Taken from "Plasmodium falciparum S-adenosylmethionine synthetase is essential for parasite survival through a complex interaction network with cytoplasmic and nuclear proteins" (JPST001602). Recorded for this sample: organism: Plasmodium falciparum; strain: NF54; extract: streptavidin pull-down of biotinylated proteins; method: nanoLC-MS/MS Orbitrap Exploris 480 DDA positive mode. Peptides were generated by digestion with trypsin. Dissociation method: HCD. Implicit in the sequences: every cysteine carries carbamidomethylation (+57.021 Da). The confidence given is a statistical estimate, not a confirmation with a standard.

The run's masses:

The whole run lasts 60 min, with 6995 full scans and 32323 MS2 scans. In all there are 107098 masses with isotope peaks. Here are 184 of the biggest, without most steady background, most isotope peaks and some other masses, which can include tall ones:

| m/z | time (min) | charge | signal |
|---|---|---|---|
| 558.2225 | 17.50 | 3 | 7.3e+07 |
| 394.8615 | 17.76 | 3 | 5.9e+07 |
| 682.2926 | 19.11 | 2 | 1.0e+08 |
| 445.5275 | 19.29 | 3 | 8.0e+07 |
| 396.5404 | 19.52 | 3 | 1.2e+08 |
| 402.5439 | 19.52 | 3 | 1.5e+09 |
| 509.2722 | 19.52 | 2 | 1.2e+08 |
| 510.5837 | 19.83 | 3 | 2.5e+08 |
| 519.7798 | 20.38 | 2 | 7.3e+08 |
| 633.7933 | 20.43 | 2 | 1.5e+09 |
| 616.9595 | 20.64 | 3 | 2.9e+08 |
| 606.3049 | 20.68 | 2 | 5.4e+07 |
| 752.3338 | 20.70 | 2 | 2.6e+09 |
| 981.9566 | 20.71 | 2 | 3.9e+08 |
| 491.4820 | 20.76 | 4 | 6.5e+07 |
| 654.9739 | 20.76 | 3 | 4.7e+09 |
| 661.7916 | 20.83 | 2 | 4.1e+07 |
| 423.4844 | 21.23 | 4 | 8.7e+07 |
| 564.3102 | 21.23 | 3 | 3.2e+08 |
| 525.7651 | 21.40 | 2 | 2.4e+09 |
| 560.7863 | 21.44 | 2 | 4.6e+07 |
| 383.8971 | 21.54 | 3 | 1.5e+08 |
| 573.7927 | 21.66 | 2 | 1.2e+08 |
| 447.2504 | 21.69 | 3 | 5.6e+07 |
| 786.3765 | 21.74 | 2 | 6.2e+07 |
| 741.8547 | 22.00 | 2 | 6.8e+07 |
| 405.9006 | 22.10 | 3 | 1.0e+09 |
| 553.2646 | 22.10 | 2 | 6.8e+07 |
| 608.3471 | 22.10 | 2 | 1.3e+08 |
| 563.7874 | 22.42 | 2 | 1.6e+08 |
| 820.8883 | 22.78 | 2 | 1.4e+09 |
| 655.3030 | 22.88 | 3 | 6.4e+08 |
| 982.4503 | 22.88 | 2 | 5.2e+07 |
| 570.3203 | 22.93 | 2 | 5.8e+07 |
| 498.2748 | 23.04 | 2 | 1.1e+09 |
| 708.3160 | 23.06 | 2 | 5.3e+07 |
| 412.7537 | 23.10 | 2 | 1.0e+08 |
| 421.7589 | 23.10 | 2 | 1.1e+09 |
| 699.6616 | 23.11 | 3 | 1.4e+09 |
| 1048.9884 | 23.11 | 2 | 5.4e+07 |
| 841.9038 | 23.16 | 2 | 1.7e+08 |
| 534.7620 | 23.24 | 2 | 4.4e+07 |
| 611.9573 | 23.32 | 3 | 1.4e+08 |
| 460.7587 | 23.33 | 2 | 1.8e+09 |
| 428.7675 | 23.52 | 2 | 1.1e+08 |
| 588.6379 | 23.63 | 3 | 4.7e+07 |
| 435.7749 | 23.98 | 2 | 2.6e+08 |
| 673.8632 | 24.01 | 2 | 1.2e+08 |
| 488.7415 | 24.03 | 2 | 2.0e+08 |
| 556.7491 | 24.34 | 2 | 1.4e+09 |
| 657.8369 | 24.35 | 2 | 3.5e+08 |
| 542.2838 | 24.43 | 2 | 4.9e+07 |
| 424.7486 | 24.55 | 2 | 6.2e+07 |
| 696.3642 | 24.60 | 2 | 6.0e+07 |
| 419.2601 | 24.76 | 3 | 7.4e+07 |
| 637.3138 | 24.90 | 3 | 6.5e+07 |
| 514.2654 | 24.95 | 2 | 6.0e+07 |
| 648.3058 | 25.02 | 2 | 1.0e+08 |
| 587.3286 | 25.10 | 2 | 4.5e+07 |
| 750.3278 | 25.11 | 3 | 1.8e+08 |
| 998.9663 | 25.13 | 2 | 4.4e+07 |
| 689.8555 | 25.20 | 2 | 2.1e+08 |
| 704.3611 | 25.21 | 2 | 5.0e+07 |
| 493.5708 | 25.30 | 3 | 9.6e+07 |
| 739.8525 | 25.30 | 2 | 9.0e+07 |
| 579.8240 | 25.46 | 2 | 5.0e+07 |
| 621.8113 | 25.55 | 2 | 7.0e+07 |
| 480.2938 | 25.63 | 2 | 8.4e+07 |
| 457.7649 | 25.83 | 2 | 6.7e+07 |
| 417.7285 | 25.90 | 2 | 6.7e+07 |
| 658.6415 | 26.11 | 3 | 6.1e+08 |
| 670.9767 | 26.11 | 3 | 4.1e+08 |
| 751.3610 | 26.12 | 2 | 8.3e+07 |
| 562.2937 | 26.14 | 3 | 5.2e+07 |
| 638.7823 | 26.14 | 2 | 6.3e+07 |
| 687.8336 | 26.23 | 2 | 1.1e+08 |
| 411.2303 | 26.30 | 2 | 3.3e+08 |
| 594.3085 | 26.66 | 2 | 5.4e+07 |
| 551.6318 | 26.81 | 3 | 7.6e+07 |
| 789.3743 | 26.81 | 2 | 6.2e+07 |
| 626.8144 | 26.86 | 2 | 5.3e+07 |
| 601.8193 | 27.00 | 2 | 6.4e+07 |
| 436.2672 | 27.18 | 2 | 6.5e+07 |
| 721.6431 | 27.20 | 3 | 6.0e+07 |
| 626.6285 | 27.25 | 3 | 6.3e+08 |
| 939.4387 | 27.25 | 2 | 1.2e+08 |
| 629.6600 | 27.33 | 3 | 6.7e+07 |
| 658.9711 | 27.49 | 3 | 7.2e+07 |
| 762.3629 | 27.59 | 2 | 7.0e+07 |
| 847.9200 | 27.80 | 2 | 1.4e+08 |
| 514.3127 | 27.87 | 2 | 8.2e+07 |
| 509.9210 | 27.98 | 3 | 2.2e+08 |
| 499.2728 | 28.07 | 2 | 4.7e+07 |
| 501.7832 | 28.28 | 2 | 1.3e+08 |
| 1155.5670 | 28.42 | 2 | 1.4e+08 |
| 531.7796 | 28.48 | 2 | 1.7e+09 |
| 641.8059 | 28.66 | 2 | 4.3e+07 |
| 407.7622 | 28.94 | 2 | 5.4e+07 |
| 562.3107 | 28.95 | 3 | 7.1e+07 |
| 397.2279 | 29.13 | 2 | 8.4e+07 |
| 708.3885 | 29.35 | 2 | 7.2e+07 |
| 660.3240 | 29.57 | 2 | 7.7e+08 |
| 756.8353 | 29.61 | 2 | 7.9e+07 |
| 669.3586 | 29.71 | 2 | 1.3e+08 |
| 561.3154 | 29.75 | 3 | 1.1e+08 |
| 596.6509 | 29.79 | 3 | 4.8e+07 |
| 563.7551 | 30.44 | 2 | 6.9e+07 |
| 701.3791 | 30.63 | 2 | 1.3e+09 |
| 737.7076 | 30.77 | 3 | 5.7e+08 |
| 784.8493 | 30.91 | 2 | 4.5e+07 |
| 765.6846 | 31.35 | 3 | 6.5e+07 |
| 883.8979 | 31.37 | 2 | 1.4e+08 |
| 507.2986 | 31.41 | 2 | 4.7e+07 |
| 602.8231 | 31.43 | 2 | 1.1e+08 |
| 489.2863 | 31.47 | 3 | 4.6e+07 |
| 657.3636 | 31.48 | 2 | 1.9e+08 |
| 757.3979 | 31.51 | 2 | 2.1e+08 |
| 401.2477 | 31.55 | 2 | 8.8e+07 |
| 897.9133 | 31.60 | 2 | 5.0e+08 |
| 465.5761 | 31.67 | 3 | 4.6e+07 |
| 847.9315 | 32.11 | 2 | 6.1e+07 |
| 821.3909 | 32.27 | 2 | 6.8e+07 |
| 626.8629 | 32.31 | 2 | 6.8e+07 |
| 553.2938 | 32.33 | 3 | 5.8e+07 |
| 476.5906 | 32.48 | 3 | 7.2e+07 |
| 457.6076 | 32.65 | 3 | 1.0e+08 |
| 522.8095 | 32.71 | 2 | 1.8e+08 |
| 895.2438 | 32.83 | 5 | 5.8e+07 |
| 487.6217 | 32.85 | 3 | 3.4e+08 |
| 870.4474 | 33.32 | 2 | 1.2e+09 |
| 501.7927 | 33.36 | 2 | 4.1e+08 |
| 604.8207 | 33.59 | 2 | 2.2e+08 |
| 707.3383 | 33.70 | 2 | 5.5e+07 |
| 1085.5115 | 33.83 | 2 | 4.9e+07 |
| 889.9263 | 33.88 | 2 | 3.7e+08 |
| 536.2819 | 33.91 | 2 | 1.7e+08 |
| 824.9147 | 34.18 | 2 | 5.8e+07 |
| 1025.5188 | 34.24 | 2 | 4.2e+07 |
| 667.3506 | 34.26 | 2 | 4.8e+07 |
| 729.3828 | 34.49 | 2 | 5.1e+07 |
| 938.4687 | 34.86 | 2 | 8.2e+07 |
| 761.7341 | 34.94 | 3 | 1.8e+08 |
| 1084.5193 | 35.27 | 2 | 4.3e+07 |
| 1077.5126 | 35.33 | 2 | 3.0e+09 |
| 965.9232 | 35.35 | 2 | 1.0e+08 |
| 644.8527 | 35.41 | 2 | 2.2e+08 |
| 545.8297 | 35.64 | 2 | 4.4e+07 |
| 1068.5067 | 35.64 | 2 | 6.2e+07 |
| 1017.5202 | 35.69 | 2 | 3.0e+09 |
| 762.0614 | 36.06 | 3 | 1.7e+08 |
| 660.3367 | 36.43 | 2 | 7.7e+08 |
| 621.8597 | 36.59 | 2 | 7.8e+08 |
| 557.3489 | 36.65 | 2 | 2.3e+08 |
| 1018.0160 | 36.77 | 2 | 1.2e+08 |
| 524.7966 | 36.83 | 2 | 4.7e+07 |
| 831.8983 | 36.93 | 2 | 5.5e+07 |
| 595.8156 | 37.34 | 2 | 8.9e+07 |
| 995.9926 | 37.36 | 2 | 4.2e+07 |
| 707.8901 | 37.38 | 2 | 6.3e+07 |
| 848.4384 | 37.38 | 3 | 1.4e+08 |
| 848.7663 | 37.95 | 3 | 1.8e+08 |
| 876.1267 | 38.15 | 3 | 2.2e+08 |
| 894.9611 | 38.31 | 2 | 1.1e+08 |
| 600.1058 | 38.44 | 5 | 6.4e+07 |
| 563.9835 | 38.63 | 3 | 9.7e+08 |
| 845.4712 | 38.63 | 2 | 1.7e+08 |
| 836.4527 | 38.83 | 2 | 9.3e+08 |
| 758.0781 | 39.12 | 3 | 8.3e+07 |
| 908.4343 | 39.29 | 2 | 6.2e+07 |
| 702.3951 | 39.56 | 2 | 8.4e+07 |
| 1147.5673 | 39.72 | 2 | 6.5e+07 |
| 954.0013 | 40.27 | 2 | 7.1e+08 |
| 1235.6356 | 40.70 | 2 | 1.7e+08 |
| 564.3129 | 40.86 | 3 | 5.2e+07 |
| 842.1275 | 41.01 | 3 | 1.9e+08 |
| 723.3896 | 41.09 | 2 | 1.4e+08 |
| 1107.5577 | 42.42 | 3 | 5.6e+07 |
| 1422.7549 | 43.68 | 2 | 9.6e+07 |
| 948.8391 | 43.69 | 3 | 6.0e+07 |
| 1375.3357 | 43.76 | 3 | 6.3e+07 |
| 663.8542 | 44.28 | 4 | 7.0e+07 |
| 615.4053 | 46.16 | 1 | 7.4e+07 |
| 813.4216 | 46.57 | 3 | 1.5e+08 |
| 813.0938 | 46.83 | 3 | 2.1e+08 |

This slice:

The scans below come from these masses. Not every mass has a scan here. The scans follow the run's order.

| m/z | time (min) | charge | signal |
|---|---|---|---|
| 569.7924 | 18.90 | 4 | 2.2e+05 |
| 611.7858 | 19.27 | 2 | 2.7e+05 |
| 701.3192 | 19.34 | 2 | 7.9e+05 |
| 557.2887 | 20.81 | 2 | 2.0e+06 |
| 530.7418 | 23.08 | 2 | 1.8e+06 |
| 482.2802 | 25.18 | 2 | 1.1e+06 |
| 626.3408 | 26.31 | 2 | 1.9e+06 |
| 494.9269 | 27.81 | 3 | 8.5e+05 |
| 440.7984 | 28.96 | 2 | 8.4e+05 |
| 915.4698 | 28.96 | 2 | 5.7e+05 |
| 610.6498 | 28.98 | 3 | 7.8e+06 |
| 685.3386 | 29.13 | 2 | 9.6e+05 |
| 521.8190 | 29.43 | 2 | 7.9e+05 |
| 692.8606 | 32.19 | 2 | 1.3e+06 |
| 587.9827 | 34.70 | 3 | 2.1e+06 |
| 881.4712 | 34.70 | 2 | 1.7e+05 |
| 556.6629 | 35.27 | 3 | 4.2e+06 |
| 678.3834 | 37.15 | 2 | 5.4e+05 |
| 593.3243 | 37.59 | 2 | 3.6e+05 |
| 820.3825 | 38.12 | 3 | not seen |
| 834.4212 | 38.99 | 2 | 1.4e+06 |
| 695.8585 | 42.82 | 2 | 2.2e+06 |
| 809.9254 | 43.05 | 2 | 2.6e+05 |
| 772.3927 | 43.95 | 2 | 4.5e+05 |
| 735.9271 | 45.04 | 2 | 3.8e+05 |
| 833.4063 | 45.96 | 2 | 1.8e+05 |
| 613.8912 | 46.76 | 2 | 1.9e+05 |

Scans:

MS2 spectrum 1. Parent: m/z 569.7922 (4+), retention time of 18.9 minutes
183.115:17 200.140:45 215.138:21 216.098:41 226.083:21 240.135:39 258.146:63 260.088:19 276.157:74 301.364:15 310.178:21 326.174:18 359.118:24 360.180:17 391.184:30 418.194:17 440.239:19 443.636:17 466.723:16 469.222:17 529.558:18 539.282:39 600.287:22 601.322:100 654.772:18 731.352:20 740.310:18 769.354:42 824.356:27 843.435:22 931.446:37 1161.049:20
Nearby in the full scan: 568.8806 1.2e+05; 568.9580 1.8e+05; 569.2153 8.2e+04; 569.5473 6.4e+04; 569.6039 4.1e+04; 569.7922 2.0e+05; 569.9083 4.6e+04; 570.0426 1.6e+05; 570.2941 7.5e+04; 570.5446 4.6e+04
Annotated peaks: y2 +EK 276.157, y3 +D 391.184, y5 +PL 601.322, y9^2+ 539.282, b3 +NED 359.118, b5 +KI 600.287, b7 +DK 843.435, y2-H2O 258.146, b2-H2O 226.083, a2 216.098, internal-PLD 326.174
Top candidate: NEDKIDKNEIGYQKPLDEK
ID confidence: 90%
Alternatives: none

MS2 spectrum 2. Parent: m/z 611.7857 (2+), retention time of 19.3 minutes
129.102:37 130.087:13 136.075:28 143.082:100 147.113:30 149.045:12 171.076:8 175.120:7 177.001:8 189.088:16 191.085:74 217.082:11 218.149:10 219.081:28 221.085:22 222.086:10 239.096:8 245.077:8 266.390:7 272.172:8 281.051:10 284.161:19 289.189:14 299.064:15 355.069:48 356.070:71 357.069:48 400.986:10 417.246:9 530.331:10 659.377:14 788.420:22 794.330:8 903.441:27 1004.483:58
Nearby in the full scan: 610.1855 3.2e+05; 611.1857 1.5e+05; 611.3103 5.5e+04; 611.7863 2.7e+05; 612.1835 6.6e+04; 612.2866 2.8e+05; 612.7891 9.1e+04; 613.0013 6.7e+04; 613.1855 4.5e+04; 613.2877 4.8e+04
Annotated peaks: y1 +K 147.113, y2 +A 218.149, y3 +A 289.189, y4 +Q 417.246, y5 +L 530.331, y6 +E 659.377, y7 +E 788.420, y8 +D 903.441, y9 +T 1004.483, b2 +SM 219.081, y1-H2O 129.102, y1-NH3 130.087, a2 191.085
Top candidate: SMTDEELQAAK
ID confidence: 99%
Alternatives: none

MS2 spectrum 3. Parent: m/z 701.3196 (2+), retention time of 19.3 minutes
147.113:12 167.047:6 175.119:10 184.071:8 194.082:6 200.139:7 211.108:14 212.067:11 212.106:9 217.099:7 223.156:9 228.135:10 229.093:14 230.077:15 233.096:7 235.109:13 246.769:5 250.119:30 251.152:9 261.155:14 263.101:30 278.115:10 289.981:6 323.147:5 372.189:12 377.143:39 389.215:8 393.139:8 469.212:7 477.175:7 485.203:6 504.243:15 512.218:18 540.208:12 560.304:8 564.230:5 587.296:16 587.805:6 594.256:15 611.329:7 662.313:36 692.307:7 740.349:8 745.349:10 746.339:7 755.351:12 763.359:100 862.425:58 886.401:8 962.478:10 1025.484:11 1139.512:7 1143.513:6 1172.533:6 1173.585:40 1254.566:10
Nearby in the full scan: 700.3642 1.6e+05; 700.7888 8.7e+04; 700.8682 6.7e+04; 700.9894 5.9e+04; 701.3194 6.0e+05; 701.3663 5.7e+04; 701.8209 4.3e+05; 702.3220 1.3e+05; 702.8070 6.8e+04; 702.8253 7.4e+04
Annotated peaks: y1 +K 147.113, y2 +N 261.155, y3 +Q 389.215, y4 +D 504.243, y6 +GT 662.313, y7 +T 763.359, y8 +V 862.425, y9 +Y 1025.484, y10 +N 1139.512, y11 +D 1254.566, b2 +FD 263.101, b3 +N 377.143, b4 +Y 540.208, y3-NH3 372.189, y6-NH3^2+ 323.147, y7-H2O 745.349, y7-NH3 746.339, a2 235.109, parent-H2O^2+ 692.307, internal-DN 230.077, internal-NY-CO 250.119, internal-NY 278.115, internal-DNY 393.139
Top candidate: FDNYVTGTDQNK
ID confidence: 99%
Alternatives: none

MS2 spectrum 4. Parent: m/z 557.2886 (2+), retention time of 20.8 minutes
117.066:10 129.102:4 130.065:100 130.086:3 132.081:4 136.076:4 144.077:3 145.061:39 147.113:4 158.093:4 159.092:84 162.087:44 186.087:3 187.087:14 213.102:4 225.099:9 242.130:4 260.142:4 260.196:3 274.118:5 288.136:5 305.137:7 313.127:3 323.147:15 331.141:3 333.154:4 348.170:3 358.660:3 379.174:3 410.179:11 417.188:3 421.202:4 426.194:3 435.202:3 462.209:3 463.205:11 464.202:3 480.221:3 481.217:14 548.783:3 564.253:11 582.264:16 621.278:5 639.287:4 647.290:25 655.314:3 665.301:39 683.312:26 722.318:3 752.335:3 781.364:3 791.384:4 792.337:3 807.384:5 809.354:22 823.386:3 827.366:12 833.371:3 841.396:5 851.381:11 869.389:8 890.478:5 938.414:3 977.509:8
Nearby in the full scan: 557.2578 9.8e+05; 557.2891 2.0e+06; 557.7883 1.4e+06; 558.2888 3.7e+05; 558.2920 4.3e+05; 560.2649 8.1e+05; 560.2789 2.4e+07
Annotated peaks: y1 +K 147.113, y2 +I 260.196, y1-H2O 129.102, y1-NH3 130.086, b4-NH3 462.209, b6-NH3 722.318, parent-NH3^2+ 548.783, immonium Y 136.076
Top candidate: NNHLYPDIK
ID confidence: 40%
Alternatives: none

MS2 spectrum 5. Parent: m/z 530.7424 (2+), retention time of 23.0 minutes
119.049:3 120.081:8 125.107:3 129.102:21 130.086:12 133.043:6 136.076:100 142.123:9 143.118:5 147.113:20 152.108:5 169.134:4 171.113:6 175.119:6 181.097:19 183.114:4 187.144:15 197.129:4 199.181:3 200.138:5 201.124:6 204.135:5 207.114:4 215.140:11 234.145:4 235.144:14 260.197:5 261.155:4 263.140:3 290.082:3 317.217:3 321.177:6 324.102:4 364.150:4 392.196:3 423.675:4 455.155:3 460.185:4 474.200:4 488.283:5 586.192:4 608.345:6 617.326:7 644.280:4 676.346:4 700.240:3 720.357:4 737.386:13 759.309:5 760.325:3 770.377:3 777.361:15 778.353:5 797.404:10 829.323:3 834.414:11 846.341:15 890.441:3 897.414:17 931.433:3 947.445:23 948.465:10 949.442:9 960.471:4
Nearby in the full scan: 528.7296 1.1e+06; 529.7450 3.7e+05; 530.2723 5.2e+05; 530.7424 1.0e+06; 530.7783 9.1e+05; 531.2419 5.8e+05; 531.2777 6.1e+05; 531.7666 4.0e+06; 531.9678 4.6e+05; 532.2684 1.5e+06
Annotated peaks: y1 +K 147.113, y2 +L 260.197, y5 +NSF 608.345, y6 +E 737.386, y7 +C 897.414, b2 +YC 324.102, y1-H2O 129.102, y1-NH3 130.086, y6-NH3 720.357, immonium F 120.081, immonium C(cam) 133.043, immonium Y 136.076
Top candidate: YCENSFLK
ID confidence: 99%
Alternatives: none

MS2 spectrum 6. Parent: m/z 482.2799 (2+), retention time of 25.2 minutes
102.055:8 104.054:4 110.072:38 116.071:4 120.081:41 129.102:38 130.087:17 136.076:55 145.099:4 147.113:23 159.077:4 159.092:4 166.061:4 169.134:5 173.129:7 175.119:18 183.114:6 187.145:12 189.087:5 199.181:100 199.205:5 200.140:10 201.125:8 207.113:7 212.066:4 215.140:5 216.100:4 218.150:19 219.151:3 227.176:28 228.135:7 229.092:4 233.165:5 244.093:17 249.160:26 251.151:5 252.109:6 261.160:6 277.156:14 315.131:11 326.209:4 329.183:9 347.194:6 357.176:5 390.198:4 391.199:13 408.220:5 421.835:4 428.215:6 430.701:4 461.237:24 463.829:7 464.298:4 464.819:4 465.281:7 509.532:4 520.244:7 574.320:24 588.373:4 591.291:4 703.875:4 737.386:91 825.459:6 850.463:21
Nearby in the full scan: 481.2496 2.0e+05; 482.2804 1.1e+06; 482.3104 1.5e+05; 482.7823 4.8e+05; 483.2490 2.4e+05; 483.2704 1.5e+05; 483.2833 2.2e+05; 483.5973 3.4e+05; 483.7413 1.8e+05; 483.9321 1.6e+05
Annotated peaks: y1 +K 147.113, y2 +A 218.150, y3 +E 347.194, y4 +N 461.237, y5 +I 574.320, y6 +Y 737.386, y7 +L 850.463, b2 +LL 227.176, y1-H2O 129.102, y1-NH3 130.087, y2-H2O 200.140, y2-NH3 201.125, y3-H2O 329.183, a2 199.181, internal-NE-CO 216.100, internal-IN 228.135, internal-NE 244.093, internal-LY-CO 249.160, internal-LY 277.156, internal-NEA 315.131, internal-INE 357.176, internal-YIN 391.199, internal-INEA 428.215, internal-YINE 520.244, immonium E 102.055, immonium Y 136.076
Top candidate: LLYINEAK
ID confidence: 99%
Alternatives: none

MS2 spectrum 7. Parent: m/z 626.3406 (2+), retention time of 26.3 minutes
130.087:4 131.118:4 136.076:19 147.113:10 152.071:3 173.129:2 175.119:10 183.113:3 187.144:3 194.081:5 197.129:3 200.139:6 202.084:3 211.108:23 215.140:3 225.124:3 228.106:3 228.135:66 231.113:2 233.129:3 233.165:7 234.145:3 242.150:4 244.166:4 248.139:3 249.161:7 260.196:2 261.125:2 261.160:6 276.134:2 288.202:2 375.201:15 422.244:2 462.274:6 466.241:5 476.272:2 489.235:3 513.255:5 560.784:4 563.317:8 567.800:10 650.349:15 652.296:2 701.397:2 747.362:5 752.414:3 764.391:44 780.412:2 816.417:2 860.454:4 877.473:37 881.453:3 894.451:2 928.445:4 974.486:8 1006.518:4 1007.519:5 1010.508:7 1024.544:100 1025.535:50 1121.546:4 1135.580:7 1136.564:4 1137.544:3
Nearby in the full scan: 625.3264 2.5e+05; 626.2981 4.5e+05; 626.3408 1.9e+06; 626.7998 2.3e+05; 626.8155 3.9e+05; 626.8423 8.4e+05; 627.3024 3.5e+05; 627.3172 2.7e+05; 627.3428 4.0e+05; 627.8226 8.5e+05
Annotated peaks: y1 +R 175.119, y2 +I 288.202, y4 +SS 462.274, y5 +T 563.317, y6 +S 650.349, y7 +N 764.391, y8 +L 877.473, y9 +F 1024.544, b2 +VQ 228.135, b3 +F 375.201, y7-NH3 747.362, y8-NH3 860.454, y9-NH3 1007.519, y10-NH3 1135.580, y10-H2O^2+ 567.800, b2-NH3 211.108, a2 200.139, internal-NS 202.084, internal-FL-CO 233.165, internal-QF-CO 248.139, internal-FL 261.160, internal-QF 276.134
Top candidate: VQFLNSTSSIR
ID confidence: 99%
Alternatives: none

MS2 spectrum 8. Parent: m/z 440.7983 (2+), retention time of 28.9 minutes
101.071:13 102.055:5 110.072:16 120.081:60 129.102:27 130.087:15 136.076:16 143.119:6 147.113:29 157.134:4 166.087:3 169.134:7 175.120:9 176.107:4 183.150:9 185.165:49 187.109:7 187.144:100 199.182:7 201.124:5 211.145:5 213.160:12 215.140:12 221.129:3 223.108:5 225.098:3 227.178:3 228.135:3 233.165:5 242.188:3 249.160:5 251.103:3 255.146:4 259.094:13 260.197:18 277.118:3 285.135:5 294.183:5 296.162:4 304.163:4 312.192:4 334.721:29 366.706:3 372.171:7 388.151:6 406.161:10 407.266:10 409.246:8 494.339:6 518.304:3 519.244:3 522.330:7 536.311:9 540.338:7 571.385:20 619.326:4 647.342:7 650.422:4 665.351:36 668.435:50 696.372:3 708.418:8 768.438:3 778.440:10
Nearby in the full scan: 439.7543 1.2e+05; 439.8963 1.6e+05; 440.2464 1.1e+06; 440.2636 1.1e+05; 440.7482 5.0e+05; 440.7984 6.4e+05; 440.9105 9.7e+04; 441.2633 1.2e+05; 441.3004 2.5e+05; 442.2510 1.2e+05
Annotated peaks: y1 +K 147.113, y2 +L 260.197, y5 +PTL 571.385, y6 +P 668.435, y6^2+ 334.721, b2 +VI 213.160, b4 +PP 407.266, y1-H2O 129.102, y1-NH3 130.087, y2-H2O 242.188, y6-H2O 650.422, a2 185.165, internal-PTL-H2O 294.183, internal-PPT 296.162, internal-PTL 312.192, internal-IPPT 409.246, internal-PPTLL 522.330
Top candidate: VIPPTLLK
ID confidence: 98%
Alternatives: none

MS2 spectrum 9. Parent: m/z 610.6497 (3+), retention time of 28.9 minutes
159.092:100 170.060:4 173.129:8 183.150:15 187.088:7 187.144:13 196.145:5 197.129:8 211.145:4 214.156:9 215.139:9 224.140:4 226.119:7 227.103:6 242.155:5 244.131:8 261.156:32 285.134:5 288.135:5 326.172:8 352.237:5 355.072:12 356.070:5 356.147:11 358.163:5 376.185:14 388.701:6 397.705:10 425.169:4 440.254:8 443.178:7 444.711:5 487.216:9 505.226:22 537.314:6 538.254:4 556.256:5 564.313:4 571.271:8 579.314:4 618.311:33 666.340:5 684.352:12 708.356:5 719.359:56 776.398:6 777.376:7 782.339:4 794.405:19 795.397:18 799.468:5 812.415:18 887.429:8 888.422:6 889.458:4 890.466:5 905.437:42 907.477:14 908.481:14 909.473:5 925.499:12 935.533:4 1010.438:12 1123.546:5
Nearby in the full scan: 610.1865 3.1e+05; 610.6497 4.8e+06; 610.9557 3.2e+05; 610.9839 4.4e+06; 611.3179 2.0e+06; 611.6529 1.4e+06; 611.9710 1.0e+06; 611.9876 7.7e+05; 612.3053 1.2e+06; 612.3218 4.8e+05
Annotated peaks: y2 +NK 261.156, y3 +D 376.185, y4 +E 505.226, y5 +L 618.311, y6 +T 719.359, y7 +W 905.437, b7 812.415, b8 +I 925.499, y2-NH3 244.131, y4-H2O 487.216, y7-H2O 887.429, y7-NH3^2+ 444.711, b2-H2O 224.140, b3-H2O 352.237, b5-NH3 579.314, b6-NH3 708.356, b7-H2O 794.405, b7-NH3 795.397, b7-H2O^2+ 397.705, b8-NH3 908.481, a2 214.156, internal-TL-CO 187.144, internal-TL-H2O 197.129, internal-TL 215.139, internal-PE 227.103, internal-WT 288.135, internal-PEE 356.147, internal-LED 358.163, internal-PEES 443.178, immonium W 159.092
Top candidate: QIKPEESIWTLEDNK
ID confidence: 99%
Alternatives: none

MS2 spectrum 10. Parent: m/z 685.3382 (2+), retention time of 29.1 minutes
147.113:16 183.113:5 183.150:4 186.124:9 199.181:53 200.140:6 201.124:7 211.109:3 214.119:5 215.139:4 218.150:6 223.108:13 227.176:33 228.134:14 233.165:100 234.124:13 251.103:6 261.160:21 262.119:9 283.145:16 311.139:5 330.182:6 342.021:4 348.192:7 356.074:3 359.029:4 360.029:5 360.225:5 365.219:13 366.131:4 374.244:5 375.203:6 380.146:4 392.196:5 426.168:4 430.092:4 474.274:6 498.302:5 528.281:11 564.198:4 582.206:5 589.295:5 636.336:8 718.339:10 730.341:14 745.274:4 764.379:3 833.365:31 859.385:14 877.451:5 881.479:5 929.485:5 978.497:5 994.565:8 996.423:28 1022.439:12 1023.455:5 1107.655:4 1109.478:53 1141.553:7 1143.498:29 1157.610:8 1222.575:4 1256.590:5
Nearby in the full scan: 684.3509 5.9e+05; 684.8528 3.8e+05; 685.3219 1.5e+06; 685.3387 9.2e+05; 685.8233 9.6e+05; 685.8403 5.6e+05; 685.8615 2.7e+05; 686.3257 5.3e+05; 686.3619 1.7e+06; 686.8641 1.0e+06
Annotated peaks: y1 +K 147.113, y3 +NV 360.225, y5 +DN 589.295, y6 +E 718.339, y7 +D 833.365, y8 +Y 996.423, y9 +F 1143.498, y10 +L 1256.590, b2 +LL 227.176, b3 +F 374.244, a2 199.181, internal-FYD 426.168
Top candidate: LLFYDEDNNVK
ID confidence: 99%
Alternatives: none
Another precursor seems to contribute: FISYESDYFAK/2 at m/z 685.32, with y2 218.150, b2 261.160, b3 348.192, y3 365.219, y4 528.281, y6 730.341, y7 859.385, y9 1109.478

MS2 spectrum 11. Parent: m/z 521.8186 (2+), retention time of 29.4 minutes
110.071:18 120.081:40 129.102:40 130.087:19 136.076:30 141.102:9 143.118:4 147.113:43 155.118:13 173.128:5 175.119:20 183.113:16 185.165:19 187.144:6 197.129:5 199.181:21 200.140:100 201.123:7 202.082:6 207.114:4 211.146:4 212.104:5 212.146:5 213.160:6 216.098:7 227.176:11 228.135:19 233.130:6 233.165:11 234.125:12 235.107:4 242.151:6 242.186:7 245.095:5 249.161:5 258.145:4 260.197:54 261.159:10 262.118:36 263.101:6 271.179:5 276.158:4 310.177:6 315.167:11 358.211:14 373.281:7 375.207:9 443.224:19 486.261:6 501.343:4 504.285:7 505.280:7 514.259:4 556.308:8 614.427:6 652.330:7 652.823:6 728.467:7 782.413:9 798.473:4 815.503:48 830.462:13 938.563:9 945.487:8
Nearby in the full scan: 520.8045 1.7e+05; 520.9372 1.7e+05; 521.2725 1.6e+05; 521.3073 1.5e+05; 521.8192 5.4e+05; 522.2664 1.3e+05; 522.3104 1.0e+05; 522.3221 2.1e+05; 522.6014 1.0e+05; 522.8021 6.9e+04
Annotated peaks: y1 +K 147.113, y2 +L 260.197, y3 +I 373.281, y4 +Q 501.343, y5 +L 614.427, y6 +N 728.467, y7 +S 815.503, b2 +NI 228.135, b3 +S 315.167, y1-H2O 129.102, y1-NH3 130.087, y2-H2O 242.186, y7-NH3 798.473, a2 200.140, internal-SNLQ 443.224
Top candidate: NISNLQILK
ID confidence: 99%
Alternatives: none

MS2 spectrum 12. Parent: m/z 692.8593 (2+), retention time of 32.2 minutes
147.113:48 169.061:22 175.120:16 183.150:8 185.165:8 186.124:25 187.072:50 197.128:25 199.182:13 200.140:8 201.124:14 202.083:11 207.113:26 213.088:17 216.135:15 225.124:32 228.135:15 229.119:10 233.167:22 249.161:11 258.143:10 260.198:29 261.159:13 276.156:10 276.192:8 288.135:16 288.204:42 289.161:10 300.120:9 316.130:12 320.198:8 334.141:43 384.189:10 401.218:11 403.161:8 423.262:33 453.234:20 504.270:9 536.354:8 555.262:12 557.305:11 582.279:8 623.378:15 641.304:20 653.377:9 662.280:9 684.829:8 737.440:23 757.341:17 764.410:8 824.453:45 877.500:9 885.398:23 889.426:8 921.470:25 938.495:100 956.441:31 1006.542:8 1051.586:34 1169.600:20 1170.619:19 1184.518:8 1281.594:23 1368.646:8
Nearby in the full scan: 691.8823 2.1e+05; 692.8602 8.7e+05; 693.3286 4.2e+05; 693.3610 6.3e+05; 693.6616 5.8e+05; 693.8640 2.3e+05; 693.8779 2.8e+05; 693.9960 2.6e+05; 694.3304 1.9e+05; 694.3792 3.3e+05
Annotated peaks: y1 +K 147.113, y2 +I 260.198, y3 +Y 423.262, y5 +SL 623.378, y7 +SN 824.453, y8 +N 938.495, y9 +L 1051.586, b2 +EG 187.072, b3 +F 334.141, y8-NH3 921.470, b2-H2O 169.061, b3-H2O 316.130, internal-NSNS 403.161
Top candidate: EGFLNSNSLYIK
ID confidence: 99%
Alternatives: none

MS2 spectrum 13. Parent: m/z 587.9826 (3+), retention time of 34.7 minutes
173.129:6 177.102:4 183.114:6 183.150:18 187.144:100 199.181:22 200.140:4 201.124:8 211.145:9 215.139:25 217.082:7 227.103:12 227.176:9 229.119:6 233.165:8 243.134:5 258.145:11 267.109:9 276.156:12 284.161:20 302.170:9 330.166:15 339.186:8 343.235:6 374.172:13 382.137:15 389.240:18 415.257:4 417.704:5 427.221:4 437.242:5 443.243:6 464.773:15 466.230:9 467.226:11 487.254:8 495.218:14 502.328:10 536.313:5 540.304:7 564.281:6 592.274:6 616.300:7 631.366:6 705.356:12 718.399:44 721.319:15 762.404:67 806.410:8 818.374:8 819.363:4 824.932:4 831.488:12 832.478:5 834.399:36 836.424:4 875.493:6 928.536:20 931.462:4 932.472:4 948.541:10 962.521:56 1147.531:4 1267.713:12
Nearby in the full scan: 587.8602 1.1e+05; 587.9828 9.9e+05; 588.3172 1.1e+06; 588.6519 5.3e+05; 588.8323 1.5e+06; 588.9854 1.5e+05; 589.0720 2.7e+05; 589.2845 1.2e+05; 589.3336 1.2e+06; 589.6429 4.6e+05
Annotated peaks: y2 +EK 276.156, y3 +I 389.240, y4 +I 502.328, y5 +E 631.366, y6 +S 718.399, y7 +L 831.488, y8 +P 928.536, y8^2+ 464.773, y11 +PLE 1267.713, y14^2+ +DEH 824.932, b2 +ID 229.119, b4 +EH 495.218, b5 +P 592.274, b6 +L 705.356, b7 +E 834.399, b7^2+ 417.704, b8 +P 931.462, b8^2+ 466.230, y2-H2O 258.145, a2 201.124, a3 330.166, a4 467.226, a5 564.281, a7 806.410, internal-DEH 382.137, internal-EPLS 427.221, internal-PLEP 437.242, internal-PLSEI 540.304
Top candidate: IDEHPLEPLSEIIEK
ID confidence: 99%
Alternatives: none
Another precursor seems to contribute: TISIPEFIEK/2 at m/z 588.83, with b2 215.139, b3 302.170, b4 415.257, y4 536.313, y6 762.404, y7 875.493, y8 962.521

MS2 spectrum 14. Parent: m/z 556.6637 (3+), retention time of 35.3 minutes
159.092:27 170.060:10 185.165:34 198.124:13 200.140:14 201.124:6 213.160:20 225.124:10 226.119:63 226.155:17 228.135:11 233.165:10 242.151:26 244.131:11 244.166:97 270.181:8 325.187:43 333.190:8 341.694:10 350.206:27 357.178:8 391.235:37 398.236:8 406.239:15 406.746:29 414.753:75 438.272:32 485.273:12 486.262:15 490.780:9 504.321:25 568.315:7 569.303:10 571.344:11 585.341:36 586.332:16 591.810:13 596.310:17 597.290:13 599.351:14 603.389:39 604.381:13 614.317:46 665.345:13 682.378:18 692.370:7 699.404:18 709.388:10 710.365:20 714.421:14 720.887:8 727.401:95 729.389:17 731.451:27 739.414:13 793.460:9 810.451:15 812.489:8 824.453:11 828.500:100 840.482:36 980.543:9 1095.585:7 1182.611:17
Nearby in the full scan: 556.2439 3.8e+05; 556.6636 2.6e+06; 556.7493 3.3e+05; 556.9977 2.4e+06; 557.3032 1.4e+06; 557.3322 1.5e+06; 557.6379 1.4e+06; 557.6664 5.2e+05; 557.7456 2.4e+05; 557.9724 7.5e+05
Annotated peaks: y2 +PK 244.166, y3 +F 391.235, y4 +L 504.321, y5 +V 603.389, y6 +Q 731.451, y7 +P 828.500, y7^2+ 414.753, b2 +LQ 242.151, b3 +D 357.178, b4 +K 485.273, b5 +E 614.317, b6 +I 727.401, b7 +L 840.482, y2-H2O 226.155, y6-NH3 714.421, y7-NH3^2+ 406.239, b2-NH3 225.124, b5-H2O 596.310, b5-NH3 597.290, b6-H2O 709.388, a6 699.404, a7 812.489, internal-VL-CO 185.165, internal-PQ-CO 198.124, internal-QV-CO 200.140, internal-VL 213.160, internal-PQ 226.119, internal-QV 228.135, internal-DK 244.131, internal-PQV 325.187, internal-LPQV 438.272, internal-PQVLF 585.341
Top candidate: LQDKEILPQVLFPK
ID confidence: 99%
Alternatives: none

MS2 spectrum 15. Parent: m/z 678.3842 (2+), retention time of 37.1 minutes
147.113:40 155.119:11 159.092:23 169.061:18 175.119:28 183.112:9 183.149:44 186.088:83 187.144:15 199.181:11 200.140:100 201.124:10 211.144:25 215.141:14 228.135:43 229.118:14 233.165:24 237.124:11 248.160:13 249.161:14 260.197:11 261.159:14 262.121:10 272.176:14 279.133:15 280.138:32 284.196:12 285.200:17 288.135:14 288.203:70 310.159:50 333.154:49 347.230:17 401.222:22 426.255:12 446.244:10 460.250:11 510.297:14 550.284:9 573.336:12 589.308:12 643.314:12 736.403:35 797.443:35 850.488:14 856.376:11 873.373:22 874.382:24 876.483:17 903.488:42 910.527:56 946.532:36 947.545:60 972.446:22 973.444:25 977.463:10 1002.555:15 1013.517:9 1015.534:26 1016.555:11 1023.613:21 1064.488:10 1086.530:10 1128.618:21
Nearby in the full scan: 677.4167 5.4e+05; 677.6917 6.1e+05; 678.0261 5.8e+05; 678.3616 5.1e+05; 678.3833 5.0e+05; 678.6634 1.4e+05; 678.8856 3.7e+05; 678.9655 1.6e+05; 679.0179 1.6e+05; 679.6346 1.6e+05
Annotated peaks: y1 +K 147.113, y2 +T 248.160, y3 +V 347.230, y4 +Y 510.297, y7 +SSL 797.443, y8 +L 910.527, y9 +I 1023.613, b2 +AN 186.088, b3 +F 333.154, b4 +I 446.244, b2-NH3 169.061
Top candidate: ANFILSSLYVTK
ID confidence: 99%
Alternatives: none
Another precursor seems to contribute: IYNHDTEVLPIYLGDLR/3 at m/z 677.69, with y1 175.119, y2 288.203, y4 460.250, y5 573.336, y6 736.403, b7 873.373, y8 946.532, b8 972.446

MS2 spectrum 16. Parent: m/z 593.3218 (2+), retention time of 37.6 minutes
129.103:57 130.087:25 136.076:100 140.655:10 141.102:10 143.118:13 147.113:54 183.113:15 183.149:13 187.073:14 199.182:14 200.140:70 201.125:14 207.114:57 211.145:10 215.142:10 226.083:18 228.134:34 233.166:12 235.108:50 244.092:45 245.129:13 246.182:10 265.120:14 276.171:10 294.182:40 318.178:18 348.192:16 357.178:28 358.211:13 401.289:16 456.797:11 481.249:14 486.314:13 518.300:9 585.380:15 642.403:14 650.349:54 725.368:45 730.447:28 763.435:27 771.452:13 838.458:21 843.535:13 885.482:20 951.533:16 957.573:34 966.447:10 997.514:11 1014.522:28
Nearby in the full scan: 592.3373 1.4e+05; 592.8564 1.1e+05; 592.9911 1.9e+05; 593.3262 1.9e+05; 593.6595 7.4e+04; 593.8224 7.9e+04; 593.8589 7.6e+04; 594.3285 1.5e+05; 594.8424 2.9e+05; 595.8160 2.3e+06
Annotated peaks: y1 +K 147.113, y3 +GN 318.178, y4 +Y 481.249, y6 +PF 725.368, y7 +L 838.458, y8 +I 951.533, b2 +SF 235.108, b3 +I 348.192, y1-H2O 129.103, y1-NH3 130.087, a2 207.114, internal-LPF 358.211, immonium Y 136.076
Top candidate: SFILPFYGNK
ID confidence: 99%
Alternatives: none

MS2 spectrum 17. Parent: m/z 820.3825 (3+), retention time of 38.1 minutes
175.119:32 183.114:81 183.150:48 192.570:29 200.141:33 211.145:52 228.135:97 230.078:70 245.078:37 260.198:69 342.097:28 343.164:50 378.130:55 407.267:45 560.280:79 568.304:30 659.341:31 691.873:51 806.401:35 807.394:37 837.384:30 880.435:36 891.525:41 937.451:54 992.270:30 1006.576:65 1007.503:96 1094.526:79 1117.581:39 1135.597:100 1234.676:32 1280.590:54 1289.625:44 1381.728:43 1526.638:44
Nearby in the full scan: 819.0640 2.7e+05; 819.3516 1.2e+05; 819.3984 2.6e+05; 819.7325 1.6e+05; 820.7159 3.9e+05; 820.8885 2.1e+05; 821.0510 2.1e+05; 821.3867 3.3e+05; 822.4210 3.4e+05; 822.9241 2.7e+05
Annotated peaks: y2 +IK 260.198, y3 +F 407.267, y7 891.525, y8 +D 1006.576, y9 +E 1135.597, y9^2+ 568.304, y10 +V 1234.676, y11 +F 1381.728, y13^2+ +DD 806.401, y15^2+ +DF 937.451, b2 +LN 228.135, b3 +D 343.164, y9-H2O 1117.581, a2 200.141, internal-ND 230.078, internal-ED 245.078, internal-DFD 378.130
Top candidate: LNDNEDFDDFVEDEKNLFIK
ID confidence: 99%
Alternatives: none

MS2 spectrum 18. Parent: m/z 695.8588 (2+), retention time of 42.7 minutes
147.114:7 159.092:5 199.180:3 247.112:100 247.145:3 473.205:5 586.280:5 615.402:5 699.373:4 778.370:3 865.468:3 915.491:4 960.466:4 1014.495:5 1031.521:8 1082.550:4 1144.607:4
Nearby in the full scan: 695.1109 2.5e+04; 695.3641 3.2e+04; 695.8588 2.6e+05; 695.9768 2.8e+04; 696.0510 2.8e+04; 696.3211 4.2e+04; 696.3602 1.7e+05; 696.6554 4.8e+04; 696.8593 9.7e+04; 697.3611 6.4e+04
Annotated peaks: y2 +PM 247.112, b4 473.205, b5 +I 586.280, b6 +L 699.373, b8 +NF 960.466, b9 +A 1031.521, b10 +I 1144.607, b9-NH3 1014.495
Top candidate: DKNDILNFAIPM
ID confidence: 99%
Alternatives: none

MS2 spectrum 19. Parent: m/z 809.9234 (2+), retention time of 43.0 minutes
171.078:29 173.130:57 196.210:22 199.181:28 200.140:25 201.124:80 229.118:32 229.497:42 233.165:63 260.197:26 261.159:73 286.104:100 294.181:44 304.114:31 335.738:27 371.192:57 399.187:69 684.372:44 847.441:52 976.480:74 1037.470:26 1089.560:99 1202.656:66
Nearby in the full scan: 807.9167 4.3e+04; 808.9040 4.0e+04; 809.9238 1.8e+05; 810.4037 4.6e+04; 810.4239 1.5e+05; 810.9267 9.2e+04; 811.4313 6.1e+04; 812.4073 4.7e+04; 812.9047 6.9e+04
Annotated peaks: y2 +FK 294.181, y5 +YNI 684.372, y6 +Y 847.441, y7 +E 976.480, y8 +L 1089.560, y9 +L 1202.656, b3 +ESS 304.114, b3-H2O 286.104, b4-H2O 399.187, internal-SI-CO 173.130, internal-SI 201.124, internal-IF-CO 233.165, internal-IF 261.159
Top candidate: ESSILLEYYNIFK
ID confidence: 99%
Alternatives: none

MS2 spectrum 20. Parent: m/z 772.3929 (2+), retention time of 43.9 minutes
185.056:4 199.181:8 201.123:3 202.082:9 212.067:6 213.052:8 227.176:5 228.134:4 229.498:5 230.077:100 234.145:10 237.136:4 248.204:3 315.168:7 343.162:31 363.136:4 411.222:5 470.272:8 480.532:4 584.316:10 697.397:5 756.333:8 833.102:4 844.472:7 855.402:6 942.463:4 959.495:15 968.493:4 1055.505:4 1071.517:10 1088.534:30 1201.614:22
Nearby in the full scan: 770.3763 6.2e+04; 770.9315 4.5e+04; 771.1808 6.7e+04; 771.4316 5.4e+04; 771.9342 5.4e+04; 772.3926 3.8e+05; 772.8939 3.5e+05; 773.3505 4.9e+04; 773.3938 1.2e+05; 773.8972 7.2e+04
Annotated peaks: y2 +SK 234.145, y4 +HV 470.272, y5 +N 584.316, y6 +I 697.397, y7 +F 844.472, y8 +D 959.495, y9 +E 1088.534, y10 +I 1201.614, b2 +DN 230.077, b3 +I 343.162, y9-NH3 1071.517, b2-H2O 212.067, b2-NH3 213.052, b8-H2O 942.463, a2 202.082, a3 315.168, internal-II-CO 199.181, internal-II 227.176, internal-NI 228.134, internal-HV 237.136
Top candidate: DNIIEDFINHVSK
ID confidence: 99%
Alternatives: none

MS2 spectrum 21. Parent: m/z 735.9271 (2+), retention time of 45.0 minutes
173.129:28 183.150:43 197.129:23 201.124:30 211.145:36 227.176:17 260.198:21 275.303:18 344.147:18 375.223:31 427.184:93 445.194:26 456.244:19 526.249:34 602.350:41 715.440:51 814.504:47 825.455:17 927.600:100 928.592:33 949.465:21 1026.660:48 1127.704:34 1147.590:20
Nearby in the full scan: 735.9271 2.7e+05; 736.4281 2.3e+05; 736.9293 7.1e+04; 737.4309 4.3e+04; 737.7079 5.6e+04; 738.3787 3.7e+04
Annotated peaks: y2 +LK 260.198, y3 +D 375.223, y5 +NL 602.350, y6 +L 715.440, y7 +V 814.504, y8 +L 927.600, y9 +V 1026.660, y10 +T 1127.704, b3 +DDL 344.147, b4 +T 445.194, b4-H2O 427.184, b5-H2O 526.249, internal-TV-CO 173.129, internal-TV 201.124, internal-LNLD 456.244
Top candidate: DDLTVLVLNLDLK
ID confidence: 99%
Alternatives: none

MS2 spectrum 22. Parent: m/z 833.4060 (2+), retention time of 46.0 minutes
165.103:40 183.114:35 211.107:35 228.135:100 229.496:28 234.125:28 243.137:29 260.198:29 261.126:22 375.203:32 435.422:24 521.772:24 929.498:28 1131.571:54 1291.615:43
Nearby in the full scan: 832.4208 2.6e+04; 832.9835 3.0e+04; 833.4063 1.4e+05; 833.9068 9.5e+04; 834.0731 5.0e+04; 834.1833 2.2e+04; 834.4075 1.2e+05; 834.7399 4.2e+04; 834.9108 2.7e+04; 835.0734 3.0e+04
Annotated peaks: y2 +LK 260.198, y7 929.498, y9 +SD 1131.571, y10 +C 1291.615, b2 +LN 228.135, b3 +F 375.203, b2-NH3 211.107
Top candidate: LNFCSDDFFFILK
ID confidence: 90%
Alternatives: none

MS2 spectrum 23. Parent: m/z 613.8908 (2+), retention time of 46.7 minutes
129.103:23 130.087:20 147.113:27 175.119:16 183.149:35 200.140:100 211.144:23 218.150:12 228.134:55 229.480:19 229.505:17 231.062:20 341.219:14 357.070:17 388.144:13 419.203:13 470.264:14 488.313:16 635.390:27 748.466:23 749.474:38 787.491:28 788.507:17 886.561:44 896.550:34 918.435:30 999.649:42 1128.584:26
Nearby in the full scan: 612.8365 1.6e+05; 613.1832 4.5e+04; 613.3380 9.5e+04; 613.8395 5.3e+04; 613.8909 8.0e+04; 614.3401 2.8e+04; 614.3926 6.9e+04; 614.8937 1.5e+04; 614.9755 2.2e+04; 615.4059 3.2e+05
Annotated peaks: y1 +K 147.113, y4 +DLI 488.313, y7 +VLS 787.491, y8 +V 886.561, y9 +I 999.649, b2 +NI 228.134, b3 +I 341.219, y1-H2O 129.103, y1-NH3 130.087, a2 200.140
Top candidate: NIIVVLSDLIK
ID confidence: 99%
Alternatives: none

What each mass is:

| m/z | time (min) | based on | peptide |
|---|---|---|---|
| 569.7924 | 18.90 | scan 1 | NEDKIDKNEIGYQKPLDEK |
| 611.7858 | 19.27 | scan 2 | SMTDEELQAAK |
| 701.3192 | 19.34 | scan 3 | FDNYVTGTDQNK |
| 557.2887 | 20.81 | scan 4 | NNHLYPDIK (only a guess) |
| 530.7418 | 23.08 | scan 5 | YCENSFLK |
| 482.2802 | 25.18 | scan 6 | LLYINEAK |
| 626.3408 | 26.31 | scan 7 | VQFLNSTSSIR |
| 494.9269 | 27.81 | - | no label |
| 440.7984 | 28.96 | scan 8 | VIPPTLLK |
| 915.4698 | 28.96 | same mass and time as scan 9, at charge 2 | QIKPEESIWTLEDNK |
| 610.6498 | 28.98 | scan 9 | QIKPEESIWTLEDNK |
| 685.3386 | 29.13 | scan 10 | LLFYDEDNNVK |
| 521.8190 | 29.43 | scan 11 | NISNLQILK |
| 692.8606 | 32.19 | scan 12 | EGFLNSNSLYIK |
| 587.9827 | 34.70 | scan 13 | IDEHPLEPLSEIIEK |
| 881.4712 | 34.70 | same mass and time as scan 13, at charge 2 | IDEHPLEPLSEIIEK |
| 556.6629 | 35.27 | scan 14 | LQDKEILPQVLFPK |
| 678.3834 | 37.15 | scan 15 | ANFILSSLYVTK |
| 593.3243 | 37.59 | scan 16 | SFILPFYGNK |
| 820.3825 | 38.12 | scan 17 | LNDNEDFDDFVEDEKNLFIK |
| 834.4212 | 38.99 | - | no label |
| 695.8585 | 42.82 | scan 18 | DKNDILNFAIPM |
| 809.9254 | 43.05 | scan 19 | ESSILLEYYNIFK |
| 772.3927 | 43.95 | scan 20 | DNIIEDFINHVSK |
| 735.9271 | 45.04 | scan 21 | DDLTVLVLNLDLK |
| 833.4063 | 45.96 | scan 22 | LNFCSDDFFFILK |
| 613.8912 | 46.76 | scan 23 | NIIVVLSDLIK |